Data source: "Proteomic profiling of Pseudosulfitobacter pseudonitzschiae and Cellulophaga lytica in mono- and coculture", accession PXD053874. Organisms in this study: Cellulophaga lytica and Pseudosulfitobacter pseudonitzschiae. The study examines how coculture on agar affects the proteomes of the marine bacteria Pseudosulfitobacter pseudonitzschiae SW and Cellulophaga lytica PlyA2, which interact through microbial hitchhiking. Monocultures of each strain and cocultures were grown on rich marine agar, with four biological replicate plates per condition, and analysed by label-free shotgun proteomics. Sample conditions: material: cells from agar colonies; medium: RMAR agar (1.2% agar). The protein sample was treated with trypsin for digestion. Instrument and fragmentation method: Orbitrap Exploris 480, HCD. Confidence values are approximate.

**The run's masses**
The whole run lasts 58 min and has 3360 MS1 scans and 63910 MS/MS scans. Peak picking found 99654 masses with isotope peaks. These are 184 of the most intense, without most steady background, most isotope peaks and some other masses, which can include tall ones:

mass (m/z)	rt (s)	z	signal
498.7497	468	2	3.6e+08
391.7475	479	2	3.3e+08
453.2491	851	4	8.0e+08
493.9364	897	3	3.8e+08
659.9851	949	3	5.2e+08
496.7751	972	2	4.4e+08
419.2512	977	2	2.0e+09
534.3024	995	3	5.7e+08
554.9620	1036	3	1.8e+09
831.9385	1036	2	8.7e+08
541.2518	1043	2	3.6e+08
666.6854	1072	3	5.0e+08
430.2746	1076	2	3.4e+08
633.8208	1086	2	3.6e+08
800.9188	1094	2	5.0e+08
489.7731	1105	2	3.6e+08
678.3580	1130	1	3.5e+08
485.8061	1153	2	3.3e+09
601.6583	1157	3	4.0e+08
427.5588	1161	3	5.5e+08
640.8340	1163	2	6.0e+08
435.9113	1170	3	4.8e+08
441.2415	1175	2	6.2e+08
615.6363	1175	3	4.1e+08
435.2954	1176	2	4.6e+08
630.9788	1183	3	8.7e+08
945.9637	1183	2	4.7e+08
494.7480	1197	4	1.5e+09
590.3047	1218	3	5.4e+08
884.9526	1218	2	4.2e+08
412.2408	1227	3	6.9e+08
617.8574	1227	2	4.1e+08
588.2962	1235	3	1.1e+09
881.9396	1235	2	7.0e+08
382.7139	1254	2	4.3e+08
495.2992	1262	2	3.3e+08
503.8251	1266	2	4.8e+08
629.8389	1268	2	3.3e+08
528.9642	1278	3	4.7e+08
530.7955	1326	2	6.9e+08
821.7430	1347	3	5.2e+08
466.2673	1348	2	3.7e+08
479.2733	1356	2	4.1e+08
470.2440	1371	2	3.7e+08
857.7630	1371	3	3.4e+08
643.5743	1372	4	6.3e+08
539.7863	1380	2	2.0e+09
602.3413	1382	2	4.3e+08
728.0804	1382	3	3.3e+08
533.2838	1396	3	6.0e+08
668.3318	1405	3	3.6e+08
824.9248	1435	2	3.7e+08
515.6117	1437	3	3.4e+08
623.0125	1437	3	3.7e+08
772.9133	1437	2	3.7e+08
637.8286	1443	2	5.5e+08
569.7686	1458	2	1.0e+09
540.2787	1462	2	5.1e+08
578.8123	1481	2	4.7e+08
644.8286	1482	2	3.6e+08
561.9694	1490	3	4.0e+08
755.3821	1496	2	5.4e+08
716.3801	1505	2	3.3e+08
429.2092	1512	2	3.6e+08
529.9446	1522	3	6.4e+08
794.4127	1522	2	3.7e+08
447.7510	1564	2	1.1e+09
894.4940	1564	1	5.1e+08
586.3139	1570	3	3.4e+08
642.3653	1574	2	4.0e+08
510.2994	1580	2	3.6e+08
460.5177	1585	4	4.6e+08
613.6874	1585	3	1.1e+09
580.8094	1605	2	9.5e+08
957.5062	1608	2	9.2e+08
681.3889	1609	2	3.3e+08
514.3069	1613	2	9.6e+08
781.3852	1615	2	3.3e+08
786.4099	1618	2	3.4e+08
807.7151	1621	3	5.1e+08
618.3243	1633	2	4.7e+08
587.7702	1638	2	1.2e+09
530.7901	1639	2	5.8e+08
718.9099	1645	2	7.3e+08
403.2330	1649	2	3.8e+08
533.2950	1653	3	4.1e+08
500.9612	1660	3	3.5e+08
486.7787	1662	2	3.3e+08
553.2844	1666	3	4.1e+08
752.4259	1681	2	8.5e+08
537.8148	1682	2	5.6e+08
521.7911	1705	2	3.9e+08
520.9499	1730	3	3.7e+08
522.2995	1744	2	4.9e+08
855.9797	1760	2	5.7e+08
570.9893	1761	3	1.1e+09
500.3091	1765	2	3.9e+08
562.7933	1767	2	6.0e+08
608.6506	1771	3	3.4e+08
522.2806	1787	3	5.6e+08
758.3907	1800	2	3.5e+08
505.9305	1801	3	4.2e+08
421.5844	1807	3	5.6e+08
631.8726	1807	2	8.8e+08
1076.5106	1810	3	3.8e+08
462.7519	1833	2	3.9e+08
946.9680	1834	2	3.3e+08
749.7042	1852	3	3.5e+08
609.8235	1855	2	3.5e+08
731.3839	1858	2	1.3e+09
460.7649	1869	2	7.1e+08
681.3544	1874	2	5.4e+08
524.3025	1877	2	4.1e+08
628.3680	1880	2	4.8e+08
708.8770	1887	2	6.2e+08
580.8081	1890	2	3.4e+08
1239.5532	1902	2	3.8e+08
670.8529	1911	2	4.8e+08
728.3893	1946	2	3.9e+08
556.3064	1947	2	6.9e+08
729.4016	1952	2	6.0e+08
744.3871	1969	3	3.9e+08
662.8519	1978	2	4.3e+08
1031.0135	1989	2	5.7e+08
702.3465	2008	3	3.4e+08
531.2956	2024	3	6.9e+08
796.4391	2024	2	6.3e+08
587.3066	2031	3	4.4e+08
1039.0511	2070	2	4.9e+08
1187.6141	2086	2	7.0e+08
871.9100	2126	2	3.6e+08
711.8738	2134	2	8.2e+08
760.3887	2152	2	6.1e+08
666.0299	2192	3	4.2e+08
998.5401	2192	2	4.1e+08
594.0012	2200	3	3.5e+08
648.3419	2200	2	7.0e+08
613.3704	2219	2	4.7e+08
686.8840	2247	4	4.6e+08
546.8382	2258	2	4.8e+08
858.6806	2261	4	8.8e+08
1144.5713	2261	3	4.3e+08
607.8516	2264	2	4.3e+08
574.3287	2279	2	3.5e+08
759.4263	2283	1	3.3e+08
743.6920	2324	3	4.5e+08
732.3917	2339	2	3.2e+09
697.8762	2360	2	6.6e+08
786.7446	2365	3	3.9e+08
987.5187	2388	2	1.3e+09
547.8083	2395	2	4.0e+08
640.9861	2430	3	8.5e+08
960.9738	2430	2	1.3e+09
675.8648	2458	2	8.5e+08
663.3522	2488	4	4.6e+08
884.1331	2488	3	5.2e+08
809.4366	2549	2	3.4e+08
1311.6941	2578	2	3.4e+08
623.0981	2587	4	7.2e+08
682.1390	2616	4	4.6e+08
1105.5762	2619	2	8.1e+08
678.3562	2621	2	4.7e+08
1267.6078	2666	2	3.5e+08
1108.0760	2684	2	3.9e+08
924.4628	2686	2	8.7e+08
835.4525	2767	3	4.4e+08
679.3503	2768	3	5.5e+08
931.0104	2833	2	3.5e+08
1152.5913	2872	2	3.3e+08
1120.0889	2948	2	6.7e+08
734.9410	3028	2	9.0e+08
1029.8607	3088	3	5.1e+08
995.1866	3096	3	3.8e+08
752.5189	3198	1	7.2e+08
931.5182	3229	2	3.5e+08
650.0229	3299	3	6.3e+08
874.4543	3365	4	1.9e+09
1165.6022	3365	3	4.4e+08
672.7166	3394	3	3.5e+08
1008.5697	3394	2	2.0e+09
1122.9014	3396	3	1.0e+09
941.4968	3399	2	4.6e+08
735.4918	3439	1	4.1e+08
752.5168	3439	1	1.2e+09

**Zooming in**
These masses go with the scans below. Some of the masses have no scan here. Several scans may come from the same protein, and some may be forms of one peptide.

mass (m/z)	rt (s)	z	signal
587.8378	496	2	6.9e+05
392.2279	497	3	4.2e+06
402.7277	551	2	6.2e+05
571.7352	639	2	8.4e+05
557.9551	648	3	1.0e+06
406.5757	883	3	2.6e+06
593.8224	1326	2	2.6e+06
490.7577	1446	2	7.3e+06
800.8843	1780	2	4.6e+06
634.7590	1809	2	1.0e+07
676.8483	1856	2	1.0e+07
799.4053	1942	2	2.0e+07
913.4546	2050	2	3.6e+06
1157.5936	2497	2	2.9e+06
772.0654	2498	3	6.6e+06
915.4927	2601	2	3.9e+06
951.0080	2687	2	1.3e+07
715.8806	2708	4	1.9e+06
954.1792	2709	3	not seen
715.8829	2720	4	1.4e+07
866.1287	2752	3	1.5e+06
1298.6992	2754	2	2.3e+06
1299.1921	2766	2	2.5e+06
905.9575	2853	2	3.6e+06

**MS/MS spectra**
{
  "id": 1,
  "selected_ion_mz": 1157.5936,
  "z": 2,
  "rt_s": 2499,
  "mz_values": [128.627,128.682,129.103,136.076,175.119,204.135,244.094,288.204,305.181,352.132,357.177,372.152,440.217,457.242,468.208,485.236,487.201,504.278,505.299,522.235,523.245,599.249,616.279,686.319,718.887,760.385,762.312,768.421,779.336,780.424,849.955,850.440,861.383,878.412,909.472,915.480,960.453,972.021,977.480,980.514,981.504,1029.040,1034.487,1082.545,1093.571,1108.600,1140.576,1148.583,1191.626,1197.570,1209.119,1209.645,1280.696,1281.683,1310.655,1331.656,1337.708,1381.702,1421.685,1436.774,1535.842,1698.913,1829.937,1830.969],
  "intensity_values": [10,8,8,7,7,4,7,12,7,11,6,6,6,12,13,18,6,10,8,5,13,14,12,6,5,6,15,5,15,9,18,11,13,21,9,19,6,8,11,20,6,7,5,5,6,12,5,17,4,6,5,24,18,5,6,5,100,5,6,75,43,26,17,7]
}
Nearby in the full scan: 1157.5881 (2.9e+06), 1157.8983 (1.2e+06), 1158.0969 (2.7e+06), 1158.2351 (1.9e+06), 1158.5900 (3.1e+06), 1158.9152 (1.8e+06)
Assignments:
| m/z | ion |
|---|---|
| 136.08 | imm(Y) |
| 175.12 | y1 |
| 244.09 | int. EN |
| 288.20 | y2 |
| 357.18 | int. ENL |
| 372.15 | b4 |
| 457.24 | a5 |
| 468.21 | b5-NH3 |
| 485.24 | b5 |
| 504.28 | y4 |
| 522.24 | int. NLMY |
| 599.25 | b6-NH3 |
| 616.28 | b6 |
| 718.89 | y13++ |
| 762.31 | b7-NH3 |
| 768.42 | y14++ |
| 779.34 | b7 |
| 780.42 | y6 |
| 849.96 | y15++ |
| 861.38 | b8-NH3 |
| 878.41 | b8 |
| 909.47 | y7 |
| 915.48 | y16++ |
| 960.45 | b9-NH3 |
| 972.02 | y17++ |
| 977.48 | b9 |
| 980.51 | y8 |
| 1029.04 | y18++ |
| 1034.49 | b10 |
| 1093.57 | y19++ |
| 1108.60 | y9 |
| 1148.58 | parent-H2O++ |
| 1191.63 | y10-H2O |
| 1209.65 | y10 |
| 1280.70 | y11 |
| 1337.71 | y12 |
| 1436.77 | y13 |
| 1535.84 | y14 |
| 1698.91 | y15 |
| 1829.94 | y16 |
Proposed sequence: GAENLMYVVGATKAEYLSEIR - 99%
Source protein: Orotidine 5'-phosphate decarboxylase (pyrF, F0RI96)
Probable co-eluting peptide: MYGYLYQNTDKNFTVLHALDGYDEISLTGK (3+), giving y2 204.14, y3 305.18, b3 352.13, y5 505.30, y10 1082.55, y11 1197.57, y12 1310.66

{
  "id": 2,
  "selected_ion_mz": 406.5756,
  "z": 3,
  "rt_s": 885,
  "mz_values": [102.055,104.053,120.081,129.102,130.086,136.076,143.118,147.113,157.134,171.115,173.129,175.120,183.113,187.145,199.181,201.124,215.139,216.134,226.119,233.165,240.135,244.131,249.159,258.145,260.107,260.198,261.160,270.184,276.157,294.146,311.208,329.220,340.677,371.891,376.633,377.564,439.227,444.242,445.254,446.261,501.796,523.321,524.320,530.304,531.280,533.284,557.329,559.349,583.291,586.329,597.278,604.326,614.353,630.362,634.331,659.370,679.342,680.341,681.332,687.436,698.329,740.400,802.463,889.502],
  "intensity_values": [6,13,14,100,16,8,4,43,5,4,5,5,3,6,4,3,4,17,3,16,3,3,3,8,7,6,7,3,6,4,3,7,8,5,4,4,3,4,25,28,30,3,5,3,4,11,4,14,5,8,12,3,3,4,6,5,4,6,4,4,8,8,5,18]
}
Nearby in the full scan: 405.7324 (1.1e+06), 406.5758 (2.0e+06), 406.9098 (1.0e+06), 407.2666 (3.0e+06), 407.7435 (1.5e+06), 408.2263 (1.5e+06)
Assignments:
| m/z | ion |
|---|---|
| 129.10 | y1-H2O |
| 130.09 | y1-NH3 |
| 147.11 | y1 |
| 201.12 | y2-NH3 |
| 216.13 | a2 |
| 226.12 | b2-H2O |
| 244.13 | b2 |
| 258.15 | y5-H2O++ |
| 329.22 | a3 |
| 444.24 | b4 |
| 533.28 | y5 |
| 557.33 | b5 |
Proposed sequence: KDISLKVDTAK - 70% or LRANGFIDALK - 5% or none of these - 25%
Source protein: GLPGLI family protein (Celly_1744, F0RBE6), if the peptide is right

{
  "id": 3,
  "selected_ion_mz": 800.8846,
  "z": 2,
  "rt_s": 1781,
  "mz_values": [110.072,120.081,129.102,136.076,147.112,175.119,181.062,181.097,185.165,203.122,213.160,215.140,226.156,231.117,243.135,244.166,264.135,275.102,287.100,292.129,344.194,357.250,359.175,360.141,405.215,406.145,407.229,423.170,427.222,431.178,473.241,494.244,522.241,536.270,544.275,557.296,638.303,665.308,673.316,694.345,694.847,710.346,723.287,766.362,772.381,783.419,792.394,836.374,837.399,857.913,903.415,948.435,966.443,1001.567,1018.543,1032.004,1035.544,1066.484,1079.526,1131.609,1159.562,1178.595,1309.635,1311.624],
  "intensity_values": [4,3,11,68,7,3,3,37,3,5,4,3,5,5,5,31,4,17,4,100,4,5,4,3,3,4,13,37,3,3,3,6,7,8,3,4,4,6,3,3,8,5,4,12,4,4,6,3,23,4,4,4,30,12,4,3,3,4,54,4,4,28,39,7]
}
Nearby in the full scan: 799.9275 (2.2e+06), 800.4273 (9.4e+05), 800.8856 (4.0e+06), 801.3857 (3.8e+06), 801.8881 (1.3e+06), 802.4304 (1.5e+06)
Assignments:
| m/z | ion |
|---|---|
| 129.10 | y1-H2O |
| 136.08 | imm(Y) |
| 147.11 | y1 |
| 185.17 | int. VL-CO |
| 203.12 | int. MV-CO |
| 213.16 | int. VL |
| 215.14 | int. LE-CO |
| 226.16 | y2-H2O |
| 231.12 | int. MV |
| 243.14 | int. LE |
| 244.17 | y2 |
| 264.14 | a2 |
| 275.10 | b2-NH3 |
| 292.13 | b2 |
| 359.18 | int. QMV |
| 360.14 | int. TEE |
| 406.15 | b3-NH3 |
| 407.23 | y3 |
| 423.17 | b3 |
| 431.18 | int. EATE |
| 473.24 | int. MVLE |
| 494.24 | a4 |
| 522.24 | b4 |
| 536.27 | y4 |
| 665.31 | y5 |
| 710.35 | y12-H2O++ |
| 766.36 | y6 |
| 837.40 | y7 |
| 948.44 | y8-H2O |
| 966.44 | y8 |
| 1079.53 | y9 |
| 1178.60 | y10 |
| 1309.64 | y11 |
Proposed sequence: YQMVLEATEEYPK - 99%
Source protein: Probable nicotinate-nucleotide adenylyltransferase (nadD, F0RAS6)

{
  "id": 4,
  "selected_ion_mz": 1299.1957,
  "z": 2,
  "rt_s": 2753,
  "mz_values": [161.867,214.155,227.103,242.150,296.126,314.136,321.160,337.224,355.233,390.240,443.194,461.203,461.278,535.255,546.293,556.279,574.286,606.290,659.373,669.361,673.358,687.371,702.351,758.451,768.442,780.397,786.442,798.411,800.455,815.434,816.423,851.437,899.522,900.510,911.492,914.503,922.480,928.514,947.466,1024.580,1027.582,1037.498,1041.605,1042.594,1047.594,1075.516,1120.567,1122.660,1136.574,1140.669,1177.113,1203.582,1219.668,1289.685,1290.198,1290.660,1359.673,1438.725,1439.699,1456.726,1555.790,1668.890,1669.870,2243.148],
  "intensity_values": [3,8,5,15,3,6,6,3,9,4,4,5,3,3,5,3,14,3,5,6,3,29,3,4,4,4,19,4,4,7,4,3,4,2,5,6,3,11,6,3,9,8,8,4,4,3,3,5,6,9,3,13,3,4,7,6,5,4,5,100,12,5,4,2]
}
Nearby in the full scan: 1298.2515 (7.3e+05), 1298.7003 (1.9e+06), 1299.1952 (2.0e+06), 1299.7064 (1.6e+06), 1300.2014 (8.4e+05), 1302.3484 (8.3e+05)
Assignments:
| m/z | ion |
|---|---|
| 214.16 | a2 |
| 227.10 | int. PE |
| 242.15 | b2 |
| 296.13 | int. PES-H2O |
| 314.14 | int. PES |
| 321.16 | y2 |
| 337.22 | b3-H2O |
| 355.23 | b3 |
| 461.20 | int. PESF |
| 461.28 | int. SFLL |
| 535.26 | y4 |
| 574.29 | int. PESFL |
| 606.29 | y5 |
| 687.37 | int. PESFLL |
| 702.35 | y6-NH3 |
| 798.41 | b7-NH3 |
| 815.43 | b7 |
| 911.49 | b8-NH3 |
| 928.51 | b8 |
| 947.47 | y9 |
| 1024.58 | b9-NH3 |
| 1041.61 | b9 |
| 1075.52 | y10 |
| 1122.66 | b10-H2O |
| 1140.67 | b10 |
| 1203.58 | y12 |
| 1289.69 | parent-H2O++ |
| 1290.20 | parent-NH3++ |
| 1359.67 | y14 |
| 1438.73 | y15-H2O |
| 1439.70 | y15-NH3 |
| 1456.73 | y15 |
| 1555.79 | y16 |
| 1668.89 | y17 |
Proposed sequence: QIIPESFLLVPGVGAQGGNLADVC[+71.0371]K at M+1 - 90%
Source protein: Orotidine 5'-phosphate decarboxylase (pyrF, F0RI96)

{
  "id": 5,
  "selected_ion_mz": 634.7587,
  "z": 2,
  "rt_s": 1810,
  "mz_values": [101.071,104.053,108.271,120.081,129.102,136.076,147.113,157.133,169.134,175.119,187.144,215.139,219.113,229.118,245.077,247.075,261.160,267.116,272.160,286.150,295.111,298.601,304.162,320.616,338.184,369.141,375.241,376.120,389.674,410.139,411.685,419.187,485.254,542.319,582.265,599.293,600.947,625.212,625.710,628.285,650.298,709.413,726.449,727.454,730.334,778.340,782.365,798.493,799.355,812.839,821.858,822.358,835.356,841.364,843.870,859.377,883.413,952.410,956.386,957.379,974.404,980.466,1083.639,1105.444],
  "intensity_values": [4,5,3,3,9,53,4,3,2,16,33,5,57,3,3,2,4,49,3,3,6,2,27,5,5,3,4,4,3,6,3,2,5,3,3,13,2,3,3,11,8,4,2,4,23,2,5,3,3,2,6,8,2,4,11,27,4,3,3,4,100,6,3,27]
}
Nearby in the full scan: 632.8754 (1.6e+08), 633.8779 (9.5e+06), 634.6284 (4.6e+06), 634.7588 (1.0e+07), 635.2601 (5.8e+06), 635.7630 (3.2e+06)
Assignments:
| m/z | ion |
|---|---|
| 104.05 | imm(M) |
| 120.08 | imm(F) |
| 136.08 | imm(Y) |
| 175.12 | y1 |
| 245.08 | int. DE |
| 247.08 | int. MD |
| 267.12 | a2 |
| 295.11 | b2 |
| 338.18 | y2 |
| 376.12 | int. MDE |
| 410.14 | b3 |
| 485.25 | y3 |
| 582.27 | y4-NH3 |
| 599.29 | y4 |
| 730.33 | y5 |
| 841.36 | y6-H2O |
| 859.38 | y6 |
| 956.39 | y7-H2O |
| 957.38 | y7-NH3 |
| 974.40 | y7 |
| 1105.44 | y8 |
Proposed sequence: YMDEMNFYR - 99%
Source protein: Probable nicotinate-nucleotide adenylyltransferase (nadD, F0RAS6)

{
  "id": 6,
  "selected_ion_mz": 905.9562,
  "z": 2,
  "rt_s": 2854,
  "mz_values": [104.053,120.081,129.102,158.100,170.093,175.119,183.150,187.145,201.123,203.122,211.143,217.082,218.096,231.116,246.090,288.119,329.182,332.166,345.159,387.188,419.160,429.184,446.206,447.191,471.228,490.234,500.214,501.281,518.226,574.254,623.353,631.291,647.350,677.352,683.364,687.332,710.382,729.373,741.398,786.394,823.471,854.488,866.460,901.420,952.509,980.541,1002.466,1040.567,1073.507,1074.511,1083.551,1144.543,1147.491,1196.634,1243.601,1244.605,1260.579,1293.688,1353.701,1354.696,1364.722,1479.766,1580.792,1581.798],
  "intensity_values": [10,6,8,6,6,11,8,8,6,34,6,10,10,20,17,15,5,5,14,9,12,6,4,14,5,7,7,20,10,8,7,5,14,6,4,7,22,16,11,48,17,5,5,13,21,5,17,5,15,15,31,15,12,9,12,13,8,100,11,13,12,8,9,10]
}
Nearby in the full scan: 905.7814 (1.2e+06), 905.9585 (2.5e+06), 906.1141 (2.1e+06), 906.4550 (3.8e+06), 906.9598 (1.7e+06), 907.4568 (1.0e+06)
Assignments:
| m/z | ion |
|---|---|
| 104.05 | imm(M) |
| 120.08 | imm(F) |
| 175.12 | y1 |
| 183.15 | int. PI-CO |
| 201.12 | int. VT |
| 203.12 | a2 |
| 211.14 | int. PI |
| 217.08 | int. TD |
| 231.12 | b2 |
| 288.12 | int. TDA |
| 332.17 | b3 |
| 387.19 | int. VTDA |
| 429.18 | b4-H2O |
| 447.19 | b4 |
| 471.23 | int. PIME |
| 490.23 | a5 |
| 500.21 | b5-H2O |
| 518.23 | b5 |
| 623.35 | y5 |
| 647.35 | y11++ |
| 710.38 | y6 |
| 823.47 | y7 |
| 952.51 | y8 |
| 1083.55 | y9 |
| 1196.63 | y10 |
| 1293.69 | y11 |
| 1364.72 | y12 |
| 1479.77 | y13 |
| 1580.79 | y14 |
| 1581.80 | y14 isotope |
Proposed sequence: MVTDAPIMEISSTFIR - 99%
Source protein: Probable nicotinate-nucleotide adenylyltransferase (nadD, F0RAS6)
Probable co-eluting peptide: NMVTGAAQMDGAILVVAATDGPMPQTR (3+), giving b2 246.09, b3 345.16, b4 446.21, y4 501.28, y6 729.37, y7 786.39, y8 901.42, y9 1002.47, y10 1073.51, y11 1144.54, b12 1147.49, b13 1260.58

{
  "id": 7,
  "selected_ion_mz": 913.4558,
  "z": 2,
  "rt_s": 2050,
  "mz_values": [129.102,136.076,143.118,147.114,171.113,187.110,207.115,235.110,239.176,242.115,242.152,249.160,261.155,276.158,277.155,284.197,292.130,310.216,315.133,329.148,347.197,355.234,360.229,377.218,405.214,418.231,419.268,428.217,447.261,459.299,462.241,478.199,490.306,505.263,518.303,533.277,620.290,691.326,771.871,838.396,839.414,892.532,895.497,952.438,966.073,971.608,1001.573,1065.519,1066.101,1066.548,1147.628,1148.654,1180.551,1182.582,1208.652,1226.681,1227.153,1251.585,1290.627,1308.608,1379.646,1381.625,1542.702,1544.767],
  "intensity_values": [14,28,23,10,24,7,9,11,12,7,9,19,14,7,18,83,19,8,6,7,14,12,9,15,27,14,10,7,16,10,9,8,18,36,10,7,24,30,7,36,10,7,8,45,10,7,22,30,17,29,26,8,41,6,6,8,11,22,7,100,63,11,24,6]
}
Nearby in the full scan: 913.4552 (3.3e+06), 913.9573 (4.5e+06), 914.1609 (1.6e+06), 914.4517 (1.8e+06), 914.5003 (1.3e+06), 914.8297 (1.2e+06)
Assignments:
| m/z | ion |
|---|---|
| 129.10 | y1-H2O |
| 136.08 | imm(Y) |
| 143.12 | a2 |
| 147.11 | y1 |
| 171.11 | b2 |
| 207.12 | int. YA-CO |
| 235.11 | int. YA |
| 249.16 | int. IY-CO |
| 276.16 | y2 |
| 277.16 | int. IY |
| 284.20 | b3 |
| 292.13 | int. YAG |
| 315.13 | int. AGAD |
| 347.20 | y3 |
| 405.21 | int. IYAG |
| 418.23 | y4 |
| 419.27 | a4 |
| 447.26 | b4 |
| 490.31 | a5 |
| 505.26 | y5 |
| 518.30 | b5 |
| 620.29 | y6 |
| 691.33 | y7 |
| 838.40 | y8 |
| 952.44 | y9 |
| 1065.52 | y10 |
| 1180.55 | y11 |
| 1251.59 | y12 |
| 1308.61 | y13 |
| 1379.65 | y14 |
| 1542.70 | y15 |
Proposed sequence: GIIYAGADLNFADSAAEK - 99%
Source protein: Orotidine 5'-phosphate decarboxylase (pyrF, F0RI96)

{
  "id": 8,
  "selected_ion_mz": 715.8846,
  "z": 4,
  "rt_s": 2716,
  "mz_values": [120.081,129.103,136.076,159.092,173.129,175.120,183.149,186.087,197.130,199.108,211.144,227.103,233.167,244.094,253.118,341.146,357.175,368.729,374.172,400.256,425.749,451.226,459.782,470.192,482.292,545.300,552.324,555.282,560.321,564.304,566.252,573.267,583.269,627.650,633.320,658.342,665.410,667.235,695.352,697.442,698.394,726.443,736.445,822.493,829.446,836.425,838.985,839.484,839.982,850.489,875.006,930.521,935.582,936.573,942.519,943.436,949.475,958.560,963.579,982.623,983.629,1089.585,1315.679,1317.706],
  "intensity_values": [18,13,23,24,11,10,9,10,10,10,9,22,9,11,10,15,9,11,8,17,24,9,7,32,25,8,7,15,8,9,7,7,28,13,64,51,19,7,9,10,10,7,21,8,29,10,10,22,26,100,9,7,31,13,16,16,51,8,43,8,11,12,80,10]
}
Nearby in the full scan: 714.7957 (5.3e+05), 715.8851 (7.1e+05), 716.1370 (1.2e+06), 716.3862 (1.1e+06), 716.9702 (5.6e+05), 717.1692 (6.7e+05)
Assignments:
| m/z | ion |
|---|---|
| 120.08 | imm(F) |
| 175.12 | y1 |
| 183.15 | int. PL-CO |
| 186.09 | b2 |
| 199.11 | int. PE-CO |
| 211.14 | int. PL |
| 227.10 | int. PE |
| 244.09 | int. EN |
| 341.15 | int. PEN |
| 357.18 | int. NEL |
| 368.73 | b7++ |
| 374.17 | int. PEF |
| 425.75 | b8++ |
| 451.23 | y3 |
| 470.19 | int. PENE |
| 482.29 | b9++ |
| 545.30 | y9++ |
| 552.32 | b5 |
| 564.30 | y4 |
| 583.27 | int. PENEL |
| 633.32 | y16+++ |
| 658.34 | y11++ |
| 665.41 | b6 |
| 736.45 | b7 |
| 822.49 | a8 |
| 829.45 | y7 |
| 836.43 | y14++ |
| 850.49 | b8 |
| 935.58 | a9 |
| 942.52 | y8 |
| 949.48 | y16++ |
| 963.58 | b9 |
| 1089.59 | y9 |
| 1315.68 | y11 |
Proposed sequence: ANRPLIANIPENELPEFIGAHLFER - 99%
Source protein: Shikimate kinase (aroK, F0RIB3)

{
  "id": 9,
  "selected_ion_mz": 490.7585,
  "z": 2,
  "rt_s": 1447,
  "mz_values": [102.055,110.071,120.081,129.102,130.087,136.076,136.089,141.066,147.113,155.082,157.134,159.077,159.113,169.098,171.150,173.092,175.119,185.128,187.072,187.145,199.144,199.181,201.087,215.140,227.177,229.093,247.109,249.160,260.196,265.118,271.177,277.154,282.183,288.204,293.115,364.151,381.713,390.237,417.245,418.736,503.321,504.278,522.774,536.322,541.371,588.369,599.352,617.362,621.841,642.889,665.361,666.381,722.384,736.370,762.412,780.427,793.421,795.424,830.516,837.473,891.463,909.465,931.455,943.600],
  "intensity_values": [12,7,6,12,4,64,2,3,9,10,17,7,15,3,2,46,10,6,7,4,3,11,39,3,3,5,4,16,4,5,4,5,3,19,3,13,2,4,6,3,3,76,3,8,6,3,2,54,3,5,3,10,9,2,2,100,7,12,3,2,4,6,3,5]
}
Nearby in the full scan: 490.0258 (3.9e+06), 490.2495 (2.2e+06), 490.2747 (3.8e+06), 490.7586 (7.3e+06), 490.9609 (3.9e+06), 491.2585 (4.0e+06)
Compared with scan 1, this peptide measures about 1333.67 Da lighter. The peaks in common include scan 1's y1, y2, y4, y6 and y7.
Assignments:
| m/z | ion |
|---|---|
| 102.06 | imm(E) |
| 136.08 | imm(Y) |
| 173.09 | a2 |
| 175.12 | y1 |
| 201.09 | b2 |
| 249.16 | int. YL-CO |
| 265.12 | int. EY-CO |
| 271.18 | y2-NH3 |
| 277.15 | int. YL |
| 288.20 | y2 |
| 293.12 | int. EY |
| 364.15 | b3 |
| 381.71 | y6-H2O++ |
| 417.25 | y3 |
| 504.28 | y4 |
| 599.35 | y5-H2O |
| 617.36 | y5 |
| 762.41 | y6-H2O |
| 780.43 | y6 |
| 891.46 | y7-H2O |
| 909.47 | y7 |
Proposed sequence: AEYLSEIR - 99%
Source protein: Orotidine 5'-phosphate decarboxylase (pyrF, F0RI96)

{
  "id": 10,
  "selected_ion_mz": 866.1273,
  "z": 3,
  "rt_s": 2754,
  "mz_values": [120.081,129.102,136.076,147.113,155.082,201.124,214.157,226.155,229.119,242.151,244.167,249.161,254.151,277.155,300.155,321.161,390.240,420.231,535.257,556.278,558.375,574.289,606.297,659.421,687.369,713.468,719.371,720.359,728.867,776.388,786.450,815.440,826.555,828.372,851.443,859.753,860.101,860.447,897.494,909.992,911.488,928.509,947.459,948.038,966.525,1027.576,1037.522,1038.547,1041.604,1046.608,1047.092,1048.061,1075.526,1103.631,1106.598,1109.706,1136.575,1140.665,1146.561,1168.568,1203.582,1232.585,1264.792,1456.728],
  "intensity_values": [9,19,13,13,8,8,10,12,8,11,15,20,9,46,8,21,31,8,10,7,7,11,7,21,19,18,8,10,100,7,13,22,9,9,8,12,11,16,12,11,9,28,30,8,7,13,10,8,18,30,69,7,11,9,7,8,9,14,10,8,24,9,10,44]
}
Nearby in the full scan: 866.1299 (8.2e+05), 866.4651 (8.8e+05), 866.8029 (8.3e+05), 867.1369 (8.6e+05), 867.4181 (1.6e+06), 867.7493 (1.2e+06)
Assignments:
| m/z | ion |
|---|---|
| 120.08 | imm(F) |
| 129.10 | y1-H2O |
| 147.11 | y1 |
| 155.08 | int. PG |
| 214.16 | a2 |
| 242.15 | b2 |
| 254.15 | int. VPG |
| 300.16 | int. LAD |
| 321.16 | y2 |
| 420.23 | y3 |
| 535.26 | y4 |
| 574.29 | int. PESFL |
| 606.30 | y5 |
| 687.37 | int. PESFLL |
| 719.37 | y6 |
| 720.36 | y15-NH3++ |
| 728.87 | y15++ |
| 815.44 | b7 |
| 911.49 | b8-NH3 |
| 928.51 | b8 |
| 947.46 | y9 |
| 1041.60 | b9 |
| 1075.53 | y10 |
| 1140.67 | b10 |
| 1146.56 | y11 |
| 1203.58 | y12 |
| 1456.73 | y15 |
Proposed sequence: QIIPESFLLVPGVGAQGGNLADVC[+71.0371]K - 90%
Source protein: Orotidine 5'-phosphate decarboxylase (pyrF, F0RI96)

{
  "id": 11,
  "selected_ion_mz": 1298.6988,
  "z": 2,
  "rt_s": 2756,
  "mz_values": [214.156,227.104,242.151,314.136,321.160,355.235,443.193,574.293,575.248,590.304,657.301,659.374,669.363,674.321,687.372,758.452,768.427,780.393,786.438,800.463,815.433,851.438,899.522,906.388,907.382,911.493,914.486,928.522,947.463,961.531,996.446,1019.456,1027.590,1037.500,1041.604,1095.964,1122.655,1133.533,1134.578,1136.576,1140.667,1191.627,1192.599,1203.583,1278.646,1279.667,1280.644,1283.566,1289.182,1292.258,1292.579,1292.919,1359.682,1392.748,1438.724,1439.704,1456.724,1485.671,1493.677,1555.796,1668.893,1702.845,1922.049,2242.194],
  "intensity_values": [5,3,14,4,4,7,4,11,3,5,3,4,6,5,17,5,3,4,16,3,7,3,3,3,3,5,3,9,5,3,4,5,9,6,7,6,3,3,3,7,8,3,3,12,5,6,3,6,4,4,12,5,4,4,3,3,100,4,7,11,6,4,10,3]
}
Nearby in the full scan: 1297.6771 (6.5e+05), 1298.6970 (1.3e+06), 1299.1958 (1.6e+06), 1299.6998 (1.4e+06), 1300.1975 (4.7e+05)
Same neutral mass as scan 10, at another charge and at about the same time. Recurring here: that scan's b7, b8, b9, b10, y2, y9, y12 and y15.
Assignments:
| m/z | ion |
|---|---|
| 214.16 | a2 |
| 227.10 | int. PE |
| 242.15 | b2 |
| 314.14 | int. PES |
| 321.16 | y2 |
| 355.24 | b3 |
| 574.29 | int. PESFL |
| 687.37 | int. PESFLL |
| 815.43 | b7 |
| 911.49 | b8-NH3 |
| 928.52 | b8 |
| 947.46 | y9 |
| 1041.60 | b9 |
| 1122.66 | b10-H2O |
| 1140.67 | b10 |
| 1203.58 | y12 |
| 1359.68 | y14 |
| 1438.72 | y15-H2O |
| 1439.70 | y15-NH3 |
| 1456.72 | y15 |
| 1555.80 | y16 |
| 1668.89 | y17 |
Proposed sequence: QIIPESFLLVPGVGAQGGNLADVC[+71.0371]K - 85% or none of these - 15%
Source protein: Orotidine 5'-phosphate decarboxylase (pyrF, F0RI96)

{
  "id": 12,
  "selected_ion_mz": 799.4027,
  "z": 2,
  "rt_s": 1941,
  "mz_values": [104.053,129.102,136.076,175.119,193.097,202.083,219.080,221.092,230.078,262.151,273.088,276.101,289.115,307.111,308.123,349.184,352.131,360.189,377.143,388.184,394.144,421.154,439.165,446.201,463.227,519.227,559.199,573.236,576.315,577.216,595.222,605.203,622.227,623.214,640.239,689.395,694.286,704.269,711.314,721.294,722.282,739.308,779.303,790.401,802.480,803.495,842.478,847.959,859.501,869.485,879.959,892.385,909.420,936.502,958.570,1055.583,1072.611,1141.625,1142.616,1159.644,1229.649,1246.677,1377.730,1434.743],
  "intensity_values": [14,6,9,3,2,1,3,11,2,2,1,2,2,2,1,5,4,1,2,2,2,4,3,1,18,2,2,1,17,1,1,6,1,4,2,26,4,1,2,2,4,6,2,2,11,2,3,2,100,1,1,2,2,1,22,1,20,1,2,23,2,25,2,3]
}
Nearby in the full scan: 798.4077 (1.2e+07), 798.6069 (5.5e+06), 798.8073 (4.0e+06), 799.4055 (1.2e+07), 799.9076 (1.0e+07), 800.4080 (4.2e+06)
Assignments:
| m/z | ion |
|---|---|
| 104.05 | imm(M) |
| 175.12 | y1 |
| 202.08 | int. SN |
| 262.15 | y2 |
| 289.12 | int. SSN |
| 349.18 | y3 |
| 352.13 | b3 |
| 388.18 | int. SSNV |
| 421.15 | b4-H2O |
| 439.17 | b4 |
| 446.20 | y4-NH3 |
| 463.23 | y4 |
| 576.32 | y5 |
| 622.23 | b6-H2O |
| 623.21 | b6-NH3 |
| 640.24 | b6 |
| 689.40 | y6 |
| 711.31 | a7 |
| 721.29 | b7-H2O |
| 722.28 | b7-NH3 |
| 739.31 | b7 |
| 779.30 | b8-NH3 |
| 790.40 | parent-H2O++ |
| 802.48 | y7 |
| 842.48 | y8-NH3 |
| 859.50 | y8 |
| 892.39 | b9-NH3 |
| 909.42 | b9 |
| 958.57 | y9 |
| 1055.58 | y10-NH3 |
| 1072.61 | y10 |
| 1141.63 | y11-H2O |
| 1142.62 | y11-NH3 |
| 1159.64 | y11 |
| 1229.65 | y12-NH3 |
| 1246.68 | y12 |
Proposed sequence: FGM[Oxidation]SSNVGLLINSSR - 99%
Source protein: Orotidine 5'-phosphate decarboxylase (pyrF, F0RI96)

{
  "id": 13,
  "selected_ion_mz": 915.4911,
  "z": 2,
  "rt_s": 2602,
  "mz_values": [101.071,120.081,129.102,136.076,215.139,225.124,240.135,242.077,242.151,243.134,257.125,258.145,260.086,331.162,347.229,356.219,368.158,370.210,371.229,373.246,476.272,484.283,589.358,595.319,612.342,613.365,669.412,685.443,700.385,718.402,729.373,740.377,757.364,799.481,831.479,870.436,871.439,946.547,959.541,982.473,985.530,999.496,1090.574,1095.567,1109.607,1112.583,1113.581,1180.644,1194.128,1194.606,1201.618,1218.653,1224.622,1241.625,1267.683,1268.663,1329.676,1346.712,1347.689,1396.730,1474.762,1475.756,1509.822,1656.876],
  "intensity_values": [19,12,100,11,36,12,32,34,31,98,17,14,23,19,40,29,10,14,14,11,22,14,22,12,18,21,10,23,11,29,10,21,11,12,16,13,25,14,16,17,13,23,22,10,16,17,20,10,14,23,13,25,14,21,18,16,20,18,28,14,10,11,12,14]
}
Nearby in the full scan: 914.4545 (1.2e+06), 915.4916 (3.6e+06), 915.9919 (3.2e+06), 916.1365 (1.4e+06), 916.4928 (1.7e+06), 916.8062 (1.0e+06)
Assignments:
| m/z | ion |
|---|---|
| 101.07 | imm(Q) |
| 215.14 | a2 |
| 225.12 | b2-H2O |
| 240.14 | int. EK-H2O |
| 242.15 | int. LQ |
| 243.13 | b2 |
| 257.13 | int. QQ |
| 258.15 | int. EK |
| 347.23 | y3 |
| 356.22 | b3 |
| 370.21 | int. LQQ |
| 371.23 | int. LEK |
| 476.27 | y4 |
| 484.28 | b4 |
| 589.36 | y5 |
| 595.32 | b5-NH3 |
| 612.34 | b5 |
| 700.39 | y6-H2O |
| 718.40 | y6 |
| 729.37 | y12-NH3++ |
| 831.48 | y7 |
| 871.44 | b7 |
| 959.54 | y8 |
| 982.47 | b8-NH3 |
| 999.50 | b8 |
| 1090.57 | y9 |
| 1095.57 | b9-NH3 |
| 1112.58 | b9 |
| 1113.58 | b9 isotope |
| 1201.62 | y10-NH3 |
| 1218.65 | y10 |
| 1241.63 | b10 |
| 1329.68 | y11-NH3 |
| 1346.71 | y11 |
| 1474.76 | y12 |
| 1475.76 | y12 isotope |
Proposed sequence: LELQQQMQIELEKLS - 99%
Source protein: Orotidine 5'-phosphate decarboxylase (pyrF, F0RI96)

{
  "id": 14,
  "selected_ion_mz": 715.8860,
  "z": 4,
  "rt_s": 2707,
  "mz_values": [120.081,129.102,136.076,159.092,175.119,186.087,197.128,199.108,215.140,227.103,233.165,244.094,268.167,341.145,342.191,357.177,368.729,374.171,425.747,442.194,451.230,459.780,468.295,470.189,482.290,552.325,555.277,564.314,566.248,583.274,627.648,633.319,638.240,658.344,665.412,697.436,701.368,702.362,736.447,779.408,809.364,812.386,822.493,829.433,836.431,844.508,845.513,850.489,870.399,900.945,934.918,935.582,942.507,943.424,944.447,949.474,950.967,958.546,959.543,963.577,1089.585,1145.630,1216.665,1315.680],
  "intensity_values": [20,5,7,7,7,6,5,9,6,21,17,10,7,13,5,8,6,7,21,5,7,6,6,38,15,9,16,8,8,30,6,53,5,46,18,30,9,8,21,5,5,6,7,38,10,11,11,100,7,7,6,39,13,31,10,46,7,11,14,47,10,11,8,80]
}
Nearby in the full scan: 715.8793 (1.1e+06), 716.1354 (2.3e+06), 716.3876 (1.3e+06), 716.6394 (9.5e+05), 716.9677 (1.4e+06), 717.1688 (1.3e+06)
Same precursor as scan 8 and at about the same time. Shared peaks include scan 8's y7, y8, y9, y11, y11++, y14++, y16++ and y16+++.
Assignments:
| m/z | ion |
|---|---|
| 120.08 | imm(F) |
| 175.12 | y1 |
| 186.09 | b2 |
| 199.11 | int. PE-CO |
| 227.10 | int. PE |
| 244.09 | int. EN |
| 341.15 | int. PEN |
| 342.19 | b3 |
| 357.18 | int. NEL |
| 368.73 | b7++ |
| 374.17 | int. PEF |
| 425.75 | b8++ |
| 451.23 | y3 |
| 470.19 | int. PENE |
| 482.29 | b9++ |
| 552.33 | b5 |
| 564.31 | y4 |
| 583.27 | int. PENEL |
| 633.32 | y16+++ |
| 658.34 | y11++ |
| 665.41 | b6 |
| 701.37 | y5 |
| 736.45 | b7 |
| 779.41 | y13++ |
| 822.49 | a8 |
| 829.43 | y7 |
| 836.43 | y14++ |
| 850.49 | b8 |
| 900.95 | y15++ |
| 935.58 | a9 |
| 942.51 | y8 |
| 949.47 | y16++ |
| 963.58 | b9 |
| 1089.59 | y9 |
| 1315.68 | y11 |
Proposed sequence: ANRPLIANIPENELPEFIGAHLFER - 99%
Source protein: Shikimate kinase (aroK, F0RIB3)

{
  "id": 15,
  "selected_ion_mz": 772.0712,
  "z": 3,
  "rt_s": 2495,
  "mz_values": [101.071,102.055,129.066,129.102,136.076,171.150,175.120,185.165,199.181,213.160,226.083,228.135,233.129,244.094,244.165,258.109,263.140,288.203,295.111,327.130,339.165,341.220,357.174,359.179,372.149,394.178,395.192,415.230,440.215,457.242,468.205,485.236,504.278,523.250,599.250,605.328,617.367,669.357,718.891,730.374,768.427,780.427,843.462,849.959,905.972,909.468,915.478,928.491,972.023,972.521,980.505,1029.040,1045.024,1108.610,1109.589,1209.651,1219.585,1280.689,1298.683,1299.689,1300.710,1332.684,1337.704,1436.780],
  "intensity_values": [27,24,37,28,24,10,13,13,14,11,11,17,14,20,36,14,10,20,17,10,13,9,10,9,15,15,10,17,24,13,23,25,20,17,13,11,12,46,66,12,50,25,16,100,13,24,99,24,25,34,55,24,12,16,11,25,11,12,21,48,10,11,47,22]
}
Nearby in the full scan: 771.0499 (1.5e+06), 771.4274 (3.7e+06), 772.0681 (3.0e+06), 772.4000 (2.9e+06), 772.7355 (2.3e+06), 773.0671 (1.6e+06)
The same neutral mass as scan 1, at another charge and at about the same time. Recurring here: that scan's y12, y13, y13++, y14++, y15++, y16++, y17++ and y18++.
Assignments:
| m/z | ion |
|---|---|
| 101.07 | a2 |
| 102.06 | imm(E) |
| 129.07 | b2 |
| 136.08 | imm(Y) |
| 175.12 | y1 |
| 226.08 | int. EN-H2O |
| 228.14 | int. NL |
| 244.09 | int. EN |
| 258.11 | b3 |
| 263.14 | int. YV |
| 288.20 | y2 |
| 295.11 | int. MY |
| 372.15 | b4 |
| 394.18 | int. MYV |
| 457.24 | a5 |
| 468.21 | b5-NH3 |
| 485.24 | b5 |
| 504.28 | y4 |
| 599.25 | b6-NH3 |
| 605.33 | y10++ |
| 617.37 | y5 |
| 669.36 | y12++ |
| 718.89 | y13++ |
| 768.43 | y14++ |
| 780.43 | y6 |
| 849.96 | y15++ |
| 909.47 | y7 |
| 915.48 | y16++ |
| 972.02 | y17++ |
| 972.52 | y17++ isotope |
| 980.51 | y8 |
| 1029.04 | y18++ |
| 1108.61 | y9 |
| 1209.65 | y10 |
| 1280.69 | y11 |
| 1337.70 | y12 |
| 1436.78 | y13 |
Proposed sequence: GAENLMYVVGATKAEYLSEIR - 90%
Source protein: Orotidine 5'-phosphate decarboxylase (pyrF, F0RI96)

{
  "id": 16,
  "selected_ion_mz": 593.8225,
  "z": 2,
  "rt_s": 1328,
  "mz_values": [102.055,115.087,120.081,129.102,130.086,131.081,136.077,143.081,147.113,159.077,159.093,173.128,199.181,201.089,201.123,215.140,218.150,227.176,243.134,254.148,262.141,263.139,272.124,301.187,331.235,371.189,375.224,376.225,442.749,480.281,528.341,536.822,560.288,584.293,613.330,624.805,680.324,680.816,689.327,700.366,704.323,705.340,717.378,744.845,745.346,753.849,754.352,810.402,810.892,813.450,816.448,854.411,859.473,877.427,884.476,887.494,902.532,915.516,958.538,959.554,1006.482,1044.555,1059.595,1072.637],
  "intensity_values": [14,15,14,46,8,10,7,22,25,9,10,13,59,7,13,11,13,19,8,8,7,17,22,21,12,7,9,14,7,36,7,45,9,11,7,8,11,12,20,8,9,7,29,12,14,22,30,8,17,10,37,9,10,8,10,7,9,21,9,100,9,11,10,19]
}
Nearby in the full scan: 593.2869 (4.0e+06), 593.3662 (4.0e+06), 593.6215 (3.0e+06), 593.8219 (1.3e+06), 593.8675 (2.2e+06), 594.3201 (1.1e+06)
Assignments:
| m/z | ion |
|---|---|
| 102.06 | imm(E) |
| 115.09 | a2 |
| 129.10 | y1-H2O |
| 130.09 | y1-NH3 |
| 143.08 | b2 |
| 147.11 | y1 |
| 272.12 | b3 |
| 371.19 | b4 |
| 375.22 | y3 |
| 717.38 | y6 |
| 816.45 | y7 |
| 915.52 | y8 |
| 1044.56 | y9 |
Proposed sequence: AAEVVNDIVEK - 99%
Source protein: Shikimate kinase (aroK, F0RIB3)

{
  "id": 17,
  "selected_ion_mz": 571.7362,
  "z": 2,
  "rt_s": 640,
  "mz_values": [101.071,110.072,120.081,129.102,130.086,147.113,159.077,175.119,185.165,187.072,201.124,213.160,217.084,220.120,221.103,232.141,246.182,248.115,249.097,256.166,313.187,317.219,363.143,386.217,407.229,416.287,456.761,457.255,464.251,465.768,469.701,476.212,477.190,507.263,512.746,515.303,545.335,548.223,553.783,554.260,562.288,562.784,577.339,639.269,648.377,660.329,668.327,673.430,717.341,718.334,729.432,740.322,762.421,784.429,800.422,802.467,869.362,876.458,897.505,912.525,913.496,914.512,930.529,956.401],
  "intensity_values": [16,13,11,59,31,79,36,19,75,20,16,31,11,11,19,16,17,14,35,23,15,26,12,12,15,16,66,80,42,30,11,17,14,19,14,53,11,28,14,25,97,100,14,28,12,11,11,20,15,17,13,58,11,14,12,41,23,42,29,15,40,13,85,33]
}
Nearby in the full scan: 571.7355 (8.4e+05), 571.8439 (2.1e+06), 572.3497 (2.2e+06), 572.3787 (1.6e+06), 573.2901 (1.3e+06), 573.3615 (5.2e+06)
Assignments: none
Proposed sequence: no peptide assigned

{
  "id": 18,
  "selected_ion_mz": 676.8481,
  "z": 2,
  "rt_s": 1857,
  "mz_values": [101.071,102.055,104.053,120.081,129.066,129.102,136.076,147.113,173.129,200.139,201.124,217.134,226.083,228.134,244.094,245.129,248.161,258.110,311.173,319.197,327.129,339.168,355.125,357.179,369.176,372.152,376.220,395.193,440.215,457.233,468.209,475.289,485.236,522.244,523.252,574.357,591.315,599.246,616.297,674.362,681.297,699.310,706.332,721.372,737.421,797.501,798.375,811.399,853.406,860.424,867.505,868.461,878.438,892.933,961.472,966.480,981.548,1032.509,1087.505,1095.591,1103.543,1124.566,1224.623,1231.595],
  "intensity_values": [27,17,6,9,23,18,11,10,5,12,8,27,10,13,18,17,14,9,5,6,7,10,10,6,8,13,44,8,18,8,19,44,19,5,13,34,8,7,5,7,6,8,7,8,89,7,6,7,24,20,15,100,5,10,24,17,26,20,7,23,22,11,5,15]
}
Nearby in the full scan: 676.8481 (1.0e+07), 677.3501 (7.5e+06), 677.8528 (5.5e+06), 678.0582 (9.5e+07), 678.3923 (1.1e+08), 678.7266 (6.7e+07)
Against scan 1, the neutral mass is about 961.49 Da lighter. Recurring here: scan 1's b4 and b5. Shifted by that mass: that scan's y9 to 147.11 (y1 here), y10 to 248.16 (y2 here), y11 to 319.20 (y3 here), y12 to 376.22 (y4 here), y13 to 475.29 (y5 here).
Assignments:
| m/z | ion |
|---|---|
| 101.07 | a2 |
| 102.06 | imm(E) |
| 104.05 | imm(M) |
| 129.07 | b2 |
| 129.10 | y1-H2O |
| 136.08 | imm(Y) |
| 147.11 | y1 |
| 200.14 | int. NL-CO |
| 226.08 | int. EN-H2O |
| 228.13 | int. NL |
| 244.09 | int. EN |
| 248.16 | y2 |
| 258.11 | b3 |
| 319.20 | y3 |
| 339.17 | int. ENL-H2O |
| 355.13 | b4-NH3 |
| 357.18 | int. ENL |
| 372.15 | b4 |
| 376.22 | y4 |
| 468.21 | b5-NH3 |
| 475.29 | y5 |
| 485.24 | b5 |
| 574.36 | y6 |
| 599.25 | b6-NH3 |
| 737.42 | y7 |
| 868.46 | y8 |
| 981.55 | y9 |
| 1095.59 | y10 |
| 1224.62 | y11 |
Proposed sequence: GAENLMYVVGATK - 99%
Source protein: Orotidine 5'-phosphate decarboxylase (pyrF, F0RI96)

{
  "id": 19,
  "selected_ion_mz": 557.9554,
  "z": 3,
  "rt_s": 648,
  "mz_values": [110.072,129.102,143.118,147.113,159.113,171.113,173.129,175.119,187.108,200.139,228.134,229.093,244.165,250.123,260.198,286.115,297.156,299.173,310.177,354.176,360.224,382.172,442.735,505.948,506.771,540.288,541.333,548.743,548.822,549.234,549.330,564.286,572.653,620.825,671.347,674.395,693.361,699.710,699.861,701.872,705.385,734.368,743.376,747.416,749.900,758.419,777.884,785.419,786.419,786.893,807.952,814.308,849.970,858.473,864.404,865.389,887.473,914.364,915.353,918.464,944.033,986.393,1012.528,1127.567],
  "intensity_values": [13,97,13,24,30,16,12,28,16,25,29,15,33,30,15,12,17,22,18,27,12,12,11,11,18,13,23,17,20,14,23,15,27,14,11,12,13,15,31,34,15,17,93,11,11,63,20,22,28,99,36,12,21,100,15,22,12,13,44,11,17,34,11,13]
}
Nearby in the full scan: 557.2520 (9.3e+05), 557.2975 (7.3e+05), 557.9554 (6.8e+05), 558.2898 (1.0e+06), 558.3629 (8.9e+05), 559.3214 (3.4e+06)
Assignments:
| m/z | ion |
|---|---|
| 110.07 | imm(H) |
| 129.10 | y1-H2O |
| 147.11 | y1 |
| 159.11 | a2 |
| 187.11 | b2 |
| 244.17 | y2 |
| 506.77 | y8++ |
| 564.29 | y9++ |
| 620.83 | y10++ |
| 671.35 | y11++ |
| 699.86 | y12++ |
| 734.37 | y13-H2O++ |
| 743.38 | y13++ |
| 747.42 | y6 |
| 777.88 | y14-H2O++ |
| 786.89 | y14++ |
| 1012.53 | y8 |
| 1127.57 | y9 |
Proposed sequence: VSSGTIDHQFKNNPK - 99%
Source protein: Probable nicotinate-nucleotide adenylyltransferase (nadD, F0RAS6)

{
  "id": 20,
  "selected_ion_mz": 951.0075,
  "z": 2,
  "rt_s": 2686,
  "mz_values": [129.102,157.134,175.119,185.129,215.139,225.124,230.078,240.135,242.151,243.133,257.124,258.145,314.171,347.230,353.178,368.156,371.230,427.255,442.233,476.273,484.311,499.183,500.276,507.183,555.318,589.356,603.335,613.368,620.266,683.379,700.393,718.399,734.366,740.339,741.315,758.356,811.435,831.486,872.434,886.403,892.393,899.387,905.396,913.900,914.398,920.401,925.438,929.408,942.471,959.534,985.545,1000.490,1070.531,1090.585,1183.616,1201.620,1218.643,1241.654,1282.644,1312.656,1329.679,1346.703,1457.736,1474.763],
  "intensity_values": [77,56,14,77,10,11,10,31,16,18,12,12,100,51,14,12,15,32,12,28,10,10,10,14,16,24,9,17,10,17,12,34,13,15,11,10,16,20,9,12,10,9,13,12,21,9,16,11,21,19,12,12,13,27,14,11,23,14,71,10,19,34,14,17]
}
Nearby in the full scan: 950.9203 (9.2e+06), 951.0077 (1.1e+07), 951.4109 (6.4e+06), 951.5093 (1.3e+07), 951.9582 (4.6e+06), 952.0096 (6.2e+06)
Relative to scan 13, the neutral mass is about 71.03 Da heavier. Shared peaks include scan 13's y5, y6, y7, y8, y9, y10, y11 and y12. Shifted by that mass: that scan's b2 to 314.17 (b3 here), b3 to 427.26 (b4 here), b4 to 555.32 (b5 here), b5 to 683.38 (b6 here), b7 to 942.47 (b8 here).
Assignments:
| m/z | ion |
|---|---|
| 157.13 | a2 |
| 185.13 | b2 |
| 215.14 | int. LE-CO |
| 225.12 | int. LE-H2O |
| 240.14 | int. EK-H2O |
| 242.15 | int. LQ |
| 243.13 | int. LE |
| 257.12 | int. QQ |
| 258.15 | int. EK |
| 314.17 | b3 |
| 347.23 | y3 |
| 371.23 | int. LEK |
| 427.26 | b4 |
| 476.27 | y4 |
| 484.31 | int. LEKL |
| 500.28 | int. ELEK |
| 555.32 | b5 |
| 589.36 | y5 |
| 683.38 | b6 |
| 700.39 | y6-H2O |
| 718.40 | y6 |
| 811.44 | b7 |
| 831.49 | y7 |
| 925.44 | b8-NH3 |
| 942.47 | b8 |
| 959.53 | y8 |
| 1070.53 | b9 |
| 1090.59 | y9 |
| 1183.62 | b10 |
| 1201.62 | y10-NH3 |
| 1218.64 | y10 |
| 1312.66 | b11 |
| 1329.68 | y11-NH3 |
| 1346.70 | y11 |
| 1457.74 | y12-NH3 |
| 1474.76 | y12 |
Proposed sequence: ALELQQQMQIELEKLS - 99%
Source protein: Orotidine 5'-phosphate decarboxylase (pyrF, F0RI96)

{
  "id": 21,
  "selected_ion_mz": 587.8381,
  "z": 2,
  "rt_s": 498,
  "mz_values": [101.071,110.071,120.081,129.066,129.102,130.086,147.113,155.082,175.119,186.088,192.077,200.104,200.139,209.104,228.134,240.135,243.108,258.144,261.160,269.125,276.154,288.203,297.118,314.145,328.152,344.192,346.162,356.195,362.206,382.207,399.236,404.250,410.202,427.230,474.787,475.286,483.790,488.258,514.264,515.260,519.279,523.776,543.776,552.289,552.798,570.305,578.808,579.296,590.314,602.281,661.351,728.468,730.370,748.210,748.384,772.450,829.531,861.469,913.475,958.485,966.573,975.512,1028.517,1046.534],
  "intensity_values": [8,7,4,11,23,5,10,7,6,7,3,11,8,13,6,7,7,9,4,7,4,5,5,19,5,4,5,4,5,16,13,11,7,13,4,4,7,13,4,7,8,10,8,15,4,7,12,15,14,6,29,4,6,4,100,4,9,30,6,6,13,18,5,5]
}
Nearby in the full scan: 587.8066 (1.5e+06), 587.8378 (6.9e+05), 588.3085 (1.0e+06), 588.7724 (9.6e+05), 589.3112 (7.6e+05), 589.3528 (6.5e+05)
Assignments:
| m/z | ion |
|---|---|
| 101.07 | imm(Q) |
| 110.07 | imm(H) |
| 129.10 | y1-H2O |
| 130.09 | y1-NH3 |
| 147.11 | y1 |
| 209.10 | b2 |
| 258.14 | y2-NH3 |
| 328.15 | b3-H2O |
| 346.16 | b3 |
| 474.79 | y8-H2O++ |
| 475.29 | y8-NH3++ |
| 483.79 | y8++ |
| 728.47 | y6 |
| 772.45 | b7 |
| 966.57 | y8 |
Proposed sequence: AHHTILVQQK - 90%
Source protein: Shikimate kinase (aroK, F0RIB3)
Probable co-eluting peptide: AGANLSAADKEK (2+), giving b2 129.07, b3 200.10, y2 276.15, b4 314.15, y3 404.25, b5 427.23, b6 514.26, y4 519.28, y5 590.31, y6 661.35, y7 748.38, y8 861.47, y9 975.51

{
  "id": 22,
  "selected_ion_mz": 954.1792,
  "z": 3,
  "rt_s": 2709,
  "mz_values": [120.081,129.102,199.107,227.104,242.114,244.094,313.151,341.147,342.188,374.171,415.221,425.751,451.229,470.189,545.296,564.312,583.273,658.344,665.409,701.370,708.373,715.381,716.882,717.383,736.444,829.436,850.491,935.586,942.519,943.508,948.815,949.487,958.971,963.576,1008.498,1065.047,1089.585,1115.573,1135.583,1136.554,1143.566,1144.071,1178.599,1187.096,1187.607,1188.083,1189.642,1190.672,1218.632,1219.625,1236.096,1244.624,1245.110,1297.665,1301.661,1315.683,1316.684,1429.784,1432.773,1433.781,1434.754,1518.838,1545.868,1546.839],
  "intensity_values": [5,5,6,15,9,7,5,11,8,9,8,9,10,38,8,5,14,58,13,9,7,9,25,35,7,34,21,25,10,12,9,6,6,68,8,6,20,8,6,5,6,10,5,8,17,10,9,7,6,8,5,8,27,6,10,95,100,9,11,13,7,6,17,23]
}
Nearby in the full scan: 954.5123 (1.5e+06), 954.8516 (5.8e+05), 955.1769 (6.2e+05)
Same neutral mass as scan 14, at another charge and at about the same time. Recurring here: scan 14's y4, y5, y7, y8, y9, y11, y11++ and y16++.
Assignments:
| m/z | ion |
|---|---|
| 120.08 | imm(F) |
| 199.11 | int. PE-CO |
| 227.10 | int. PE |
| 244.09 | int. EN |
| 341.15 | int. PEN |
| 342.19 | b3 |
| 374.17 | int. PEF |
| 415.22 | y7++ |
| 425.75 | b8++ |
| 451.23 | y3 |
| 470.19 | int. PENE |
| 545.30 | y9++ |
| 564.31 | y4 |
| 583.27 | int. PENEL |
| 658.34 | y11++ |
| 665.41 | b6 |
| 701.37 | y5 |
| 708.37 | b13-NH3++ |
| 716.88 | b13++ |
| 717.38 | b13++ isotope |
| 736.44 | b7 |
| 829.44 | y7 |
| 850.49 | b8 |
| 935.59 | a9 |
| 942.52 | y8 |
| 949.49 | y16++ |
| 963.58 | b9 |
| 1089.59 | y9 |
| 1218.63 | y10 |
| 1219.63 | y10 isotope |
| 1297.67 | y11-H2O |
| 1315.68 | y11 |
| 1316.68 | y11 isotope |
| 1432.77 | b13 |
| 1433.78 | b13 isotope |
| 1545.87 | b14 |
Proposed sequence: ANRPLIANIPENELPEFIGAHLFER - 99%
Source protein: Shikimate kinase (aroK, F0RIB3)

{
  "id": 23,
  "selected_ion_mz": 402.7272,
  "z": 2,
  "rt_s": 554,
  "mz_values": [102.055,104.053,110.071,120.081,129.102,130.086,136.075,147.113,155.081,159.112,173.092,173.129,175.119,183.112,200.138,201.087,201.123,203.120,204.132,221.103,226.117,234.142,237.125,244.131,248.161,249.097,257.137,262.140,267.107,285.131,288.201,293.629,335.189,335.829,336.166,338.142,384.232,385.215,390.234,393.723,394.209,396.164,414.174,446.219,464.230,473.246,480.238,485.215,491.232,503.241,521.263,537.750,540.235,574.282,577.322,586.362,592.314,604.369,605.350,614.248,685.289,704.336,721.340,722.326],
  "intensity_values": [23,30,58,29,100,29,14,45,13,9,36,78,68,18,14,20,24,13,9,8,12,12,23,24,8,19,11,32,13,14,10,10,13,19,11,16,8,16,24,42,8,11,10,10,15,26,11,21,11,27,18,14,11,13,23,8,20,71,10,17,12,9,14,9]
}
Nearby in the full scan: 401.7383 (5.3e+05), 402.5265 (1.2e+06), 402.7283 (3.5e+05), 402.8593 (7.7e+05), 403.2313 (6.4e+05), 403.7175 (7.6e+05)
Assignments:
| m/z | ion |
|---|---|
| 102.06 | imm(E) |
| 129.10 | y1-H2O |
| 130.09 | y1-NH3 |
| 147.11 | y1 |
| 200.14 | a2 |
| 234.14 | y2 |
| 335.19 | y3 |
| 393.72 | parent-H2O++ |
| 394.21 | parent-NH3++ |
| 446.22 | y4-H2O |
| 464.23 | y4 |
Proposed sequence: QVLETSK - 99%
Source protein: Orotidine 5'-phosphate decarboxylase (pyrF, F0RI96)

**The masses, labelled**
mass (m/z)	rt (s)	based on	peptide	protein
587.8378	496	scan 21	AHHTILVQQK	aroK
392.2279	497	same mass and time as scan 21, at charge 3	AHHTILVQQK	aroK
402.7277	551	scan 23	QVLETSK	pyrF
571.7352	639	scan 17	not assigned	-
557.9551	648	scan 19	VSSGTIDHQFKNNPK	nadD
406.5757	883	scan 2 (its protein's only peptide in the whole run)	KDISLKVDTAK (uncertain)	GLPGLI family protein (F0RBE6), if the peptide is right (rests on one peptide)
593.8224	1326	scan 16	AAEVVNDIVEK	aroK
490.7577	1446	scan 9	AEYLSEIR	pyrF
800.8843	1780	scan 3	YQMVLEATEEYPK	nadD
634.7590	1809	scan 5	YMDEMNFYR	nadD
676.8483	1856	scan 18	GAENLMYVVGATK	pyrF
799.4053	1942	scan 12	FGM[Oxidation]SSNVGLLINSSR	pyrF
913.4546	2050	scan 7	GIIYAGADLNFADSAAEK	pyrF
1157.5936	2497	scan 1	GAENLMYVVGATKAEYLSEIR	pyrF
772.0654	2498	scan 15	GAENLMYVVGATKAEYLSEIR	pyrF
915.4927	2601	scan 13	LELQQQMQIELEKLS	pyrF
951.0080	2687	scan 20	ALELQQQMQIELEKLS	pyrF
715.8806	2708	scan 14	ANRPLIANIPENELPEFIGAHLFER	aroK
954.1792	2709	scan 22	ANRPLIANIPENELPEFIGAHLFER	aroK
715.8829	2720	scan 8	ANRPLIANIPENELPEFIGAHLFER	aroK
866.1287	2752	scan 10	QIIPESFLLVPGVGAQGGNLADVC[+71.0371]K	pyrF
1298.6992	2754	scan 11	QIIPESFLLVPGVGAQGGNLADVC[+71.0371]K	pyrF
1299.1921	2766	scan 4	QIIPESFLLVPGVGAQGGNLADVC[+71.0371]K at M+1	pyrF
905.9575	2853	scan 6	MVTDAPIMEISSTFIR	nadD

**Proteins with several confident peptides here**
- Scans 1, 4, 7, 9, 10, 11, 12, 13, 15, 18, 20 and 23: 9 peptides of Orotidine 5'-phosphate decarboxylase (pyrF, F0RI96). These scans cover residues 169-175 and 179-273 of its 273 residues.
- Scans 3, 5, 6 and 19: 4 peptides of Probable nicotinate-nucleotide adenylyltransferase (nadD, F0RAS6). These scans cover residues 57-69, 135-149, 152-167 and 187-195 of its 195 residues.
- Scans 8, 14, 16, 21 and 22: 3 peptides of Shikimate kinase (aroK, F0RIB3). These scans cover residues 117-141, 148-157 and 159-169 of its 171 residues.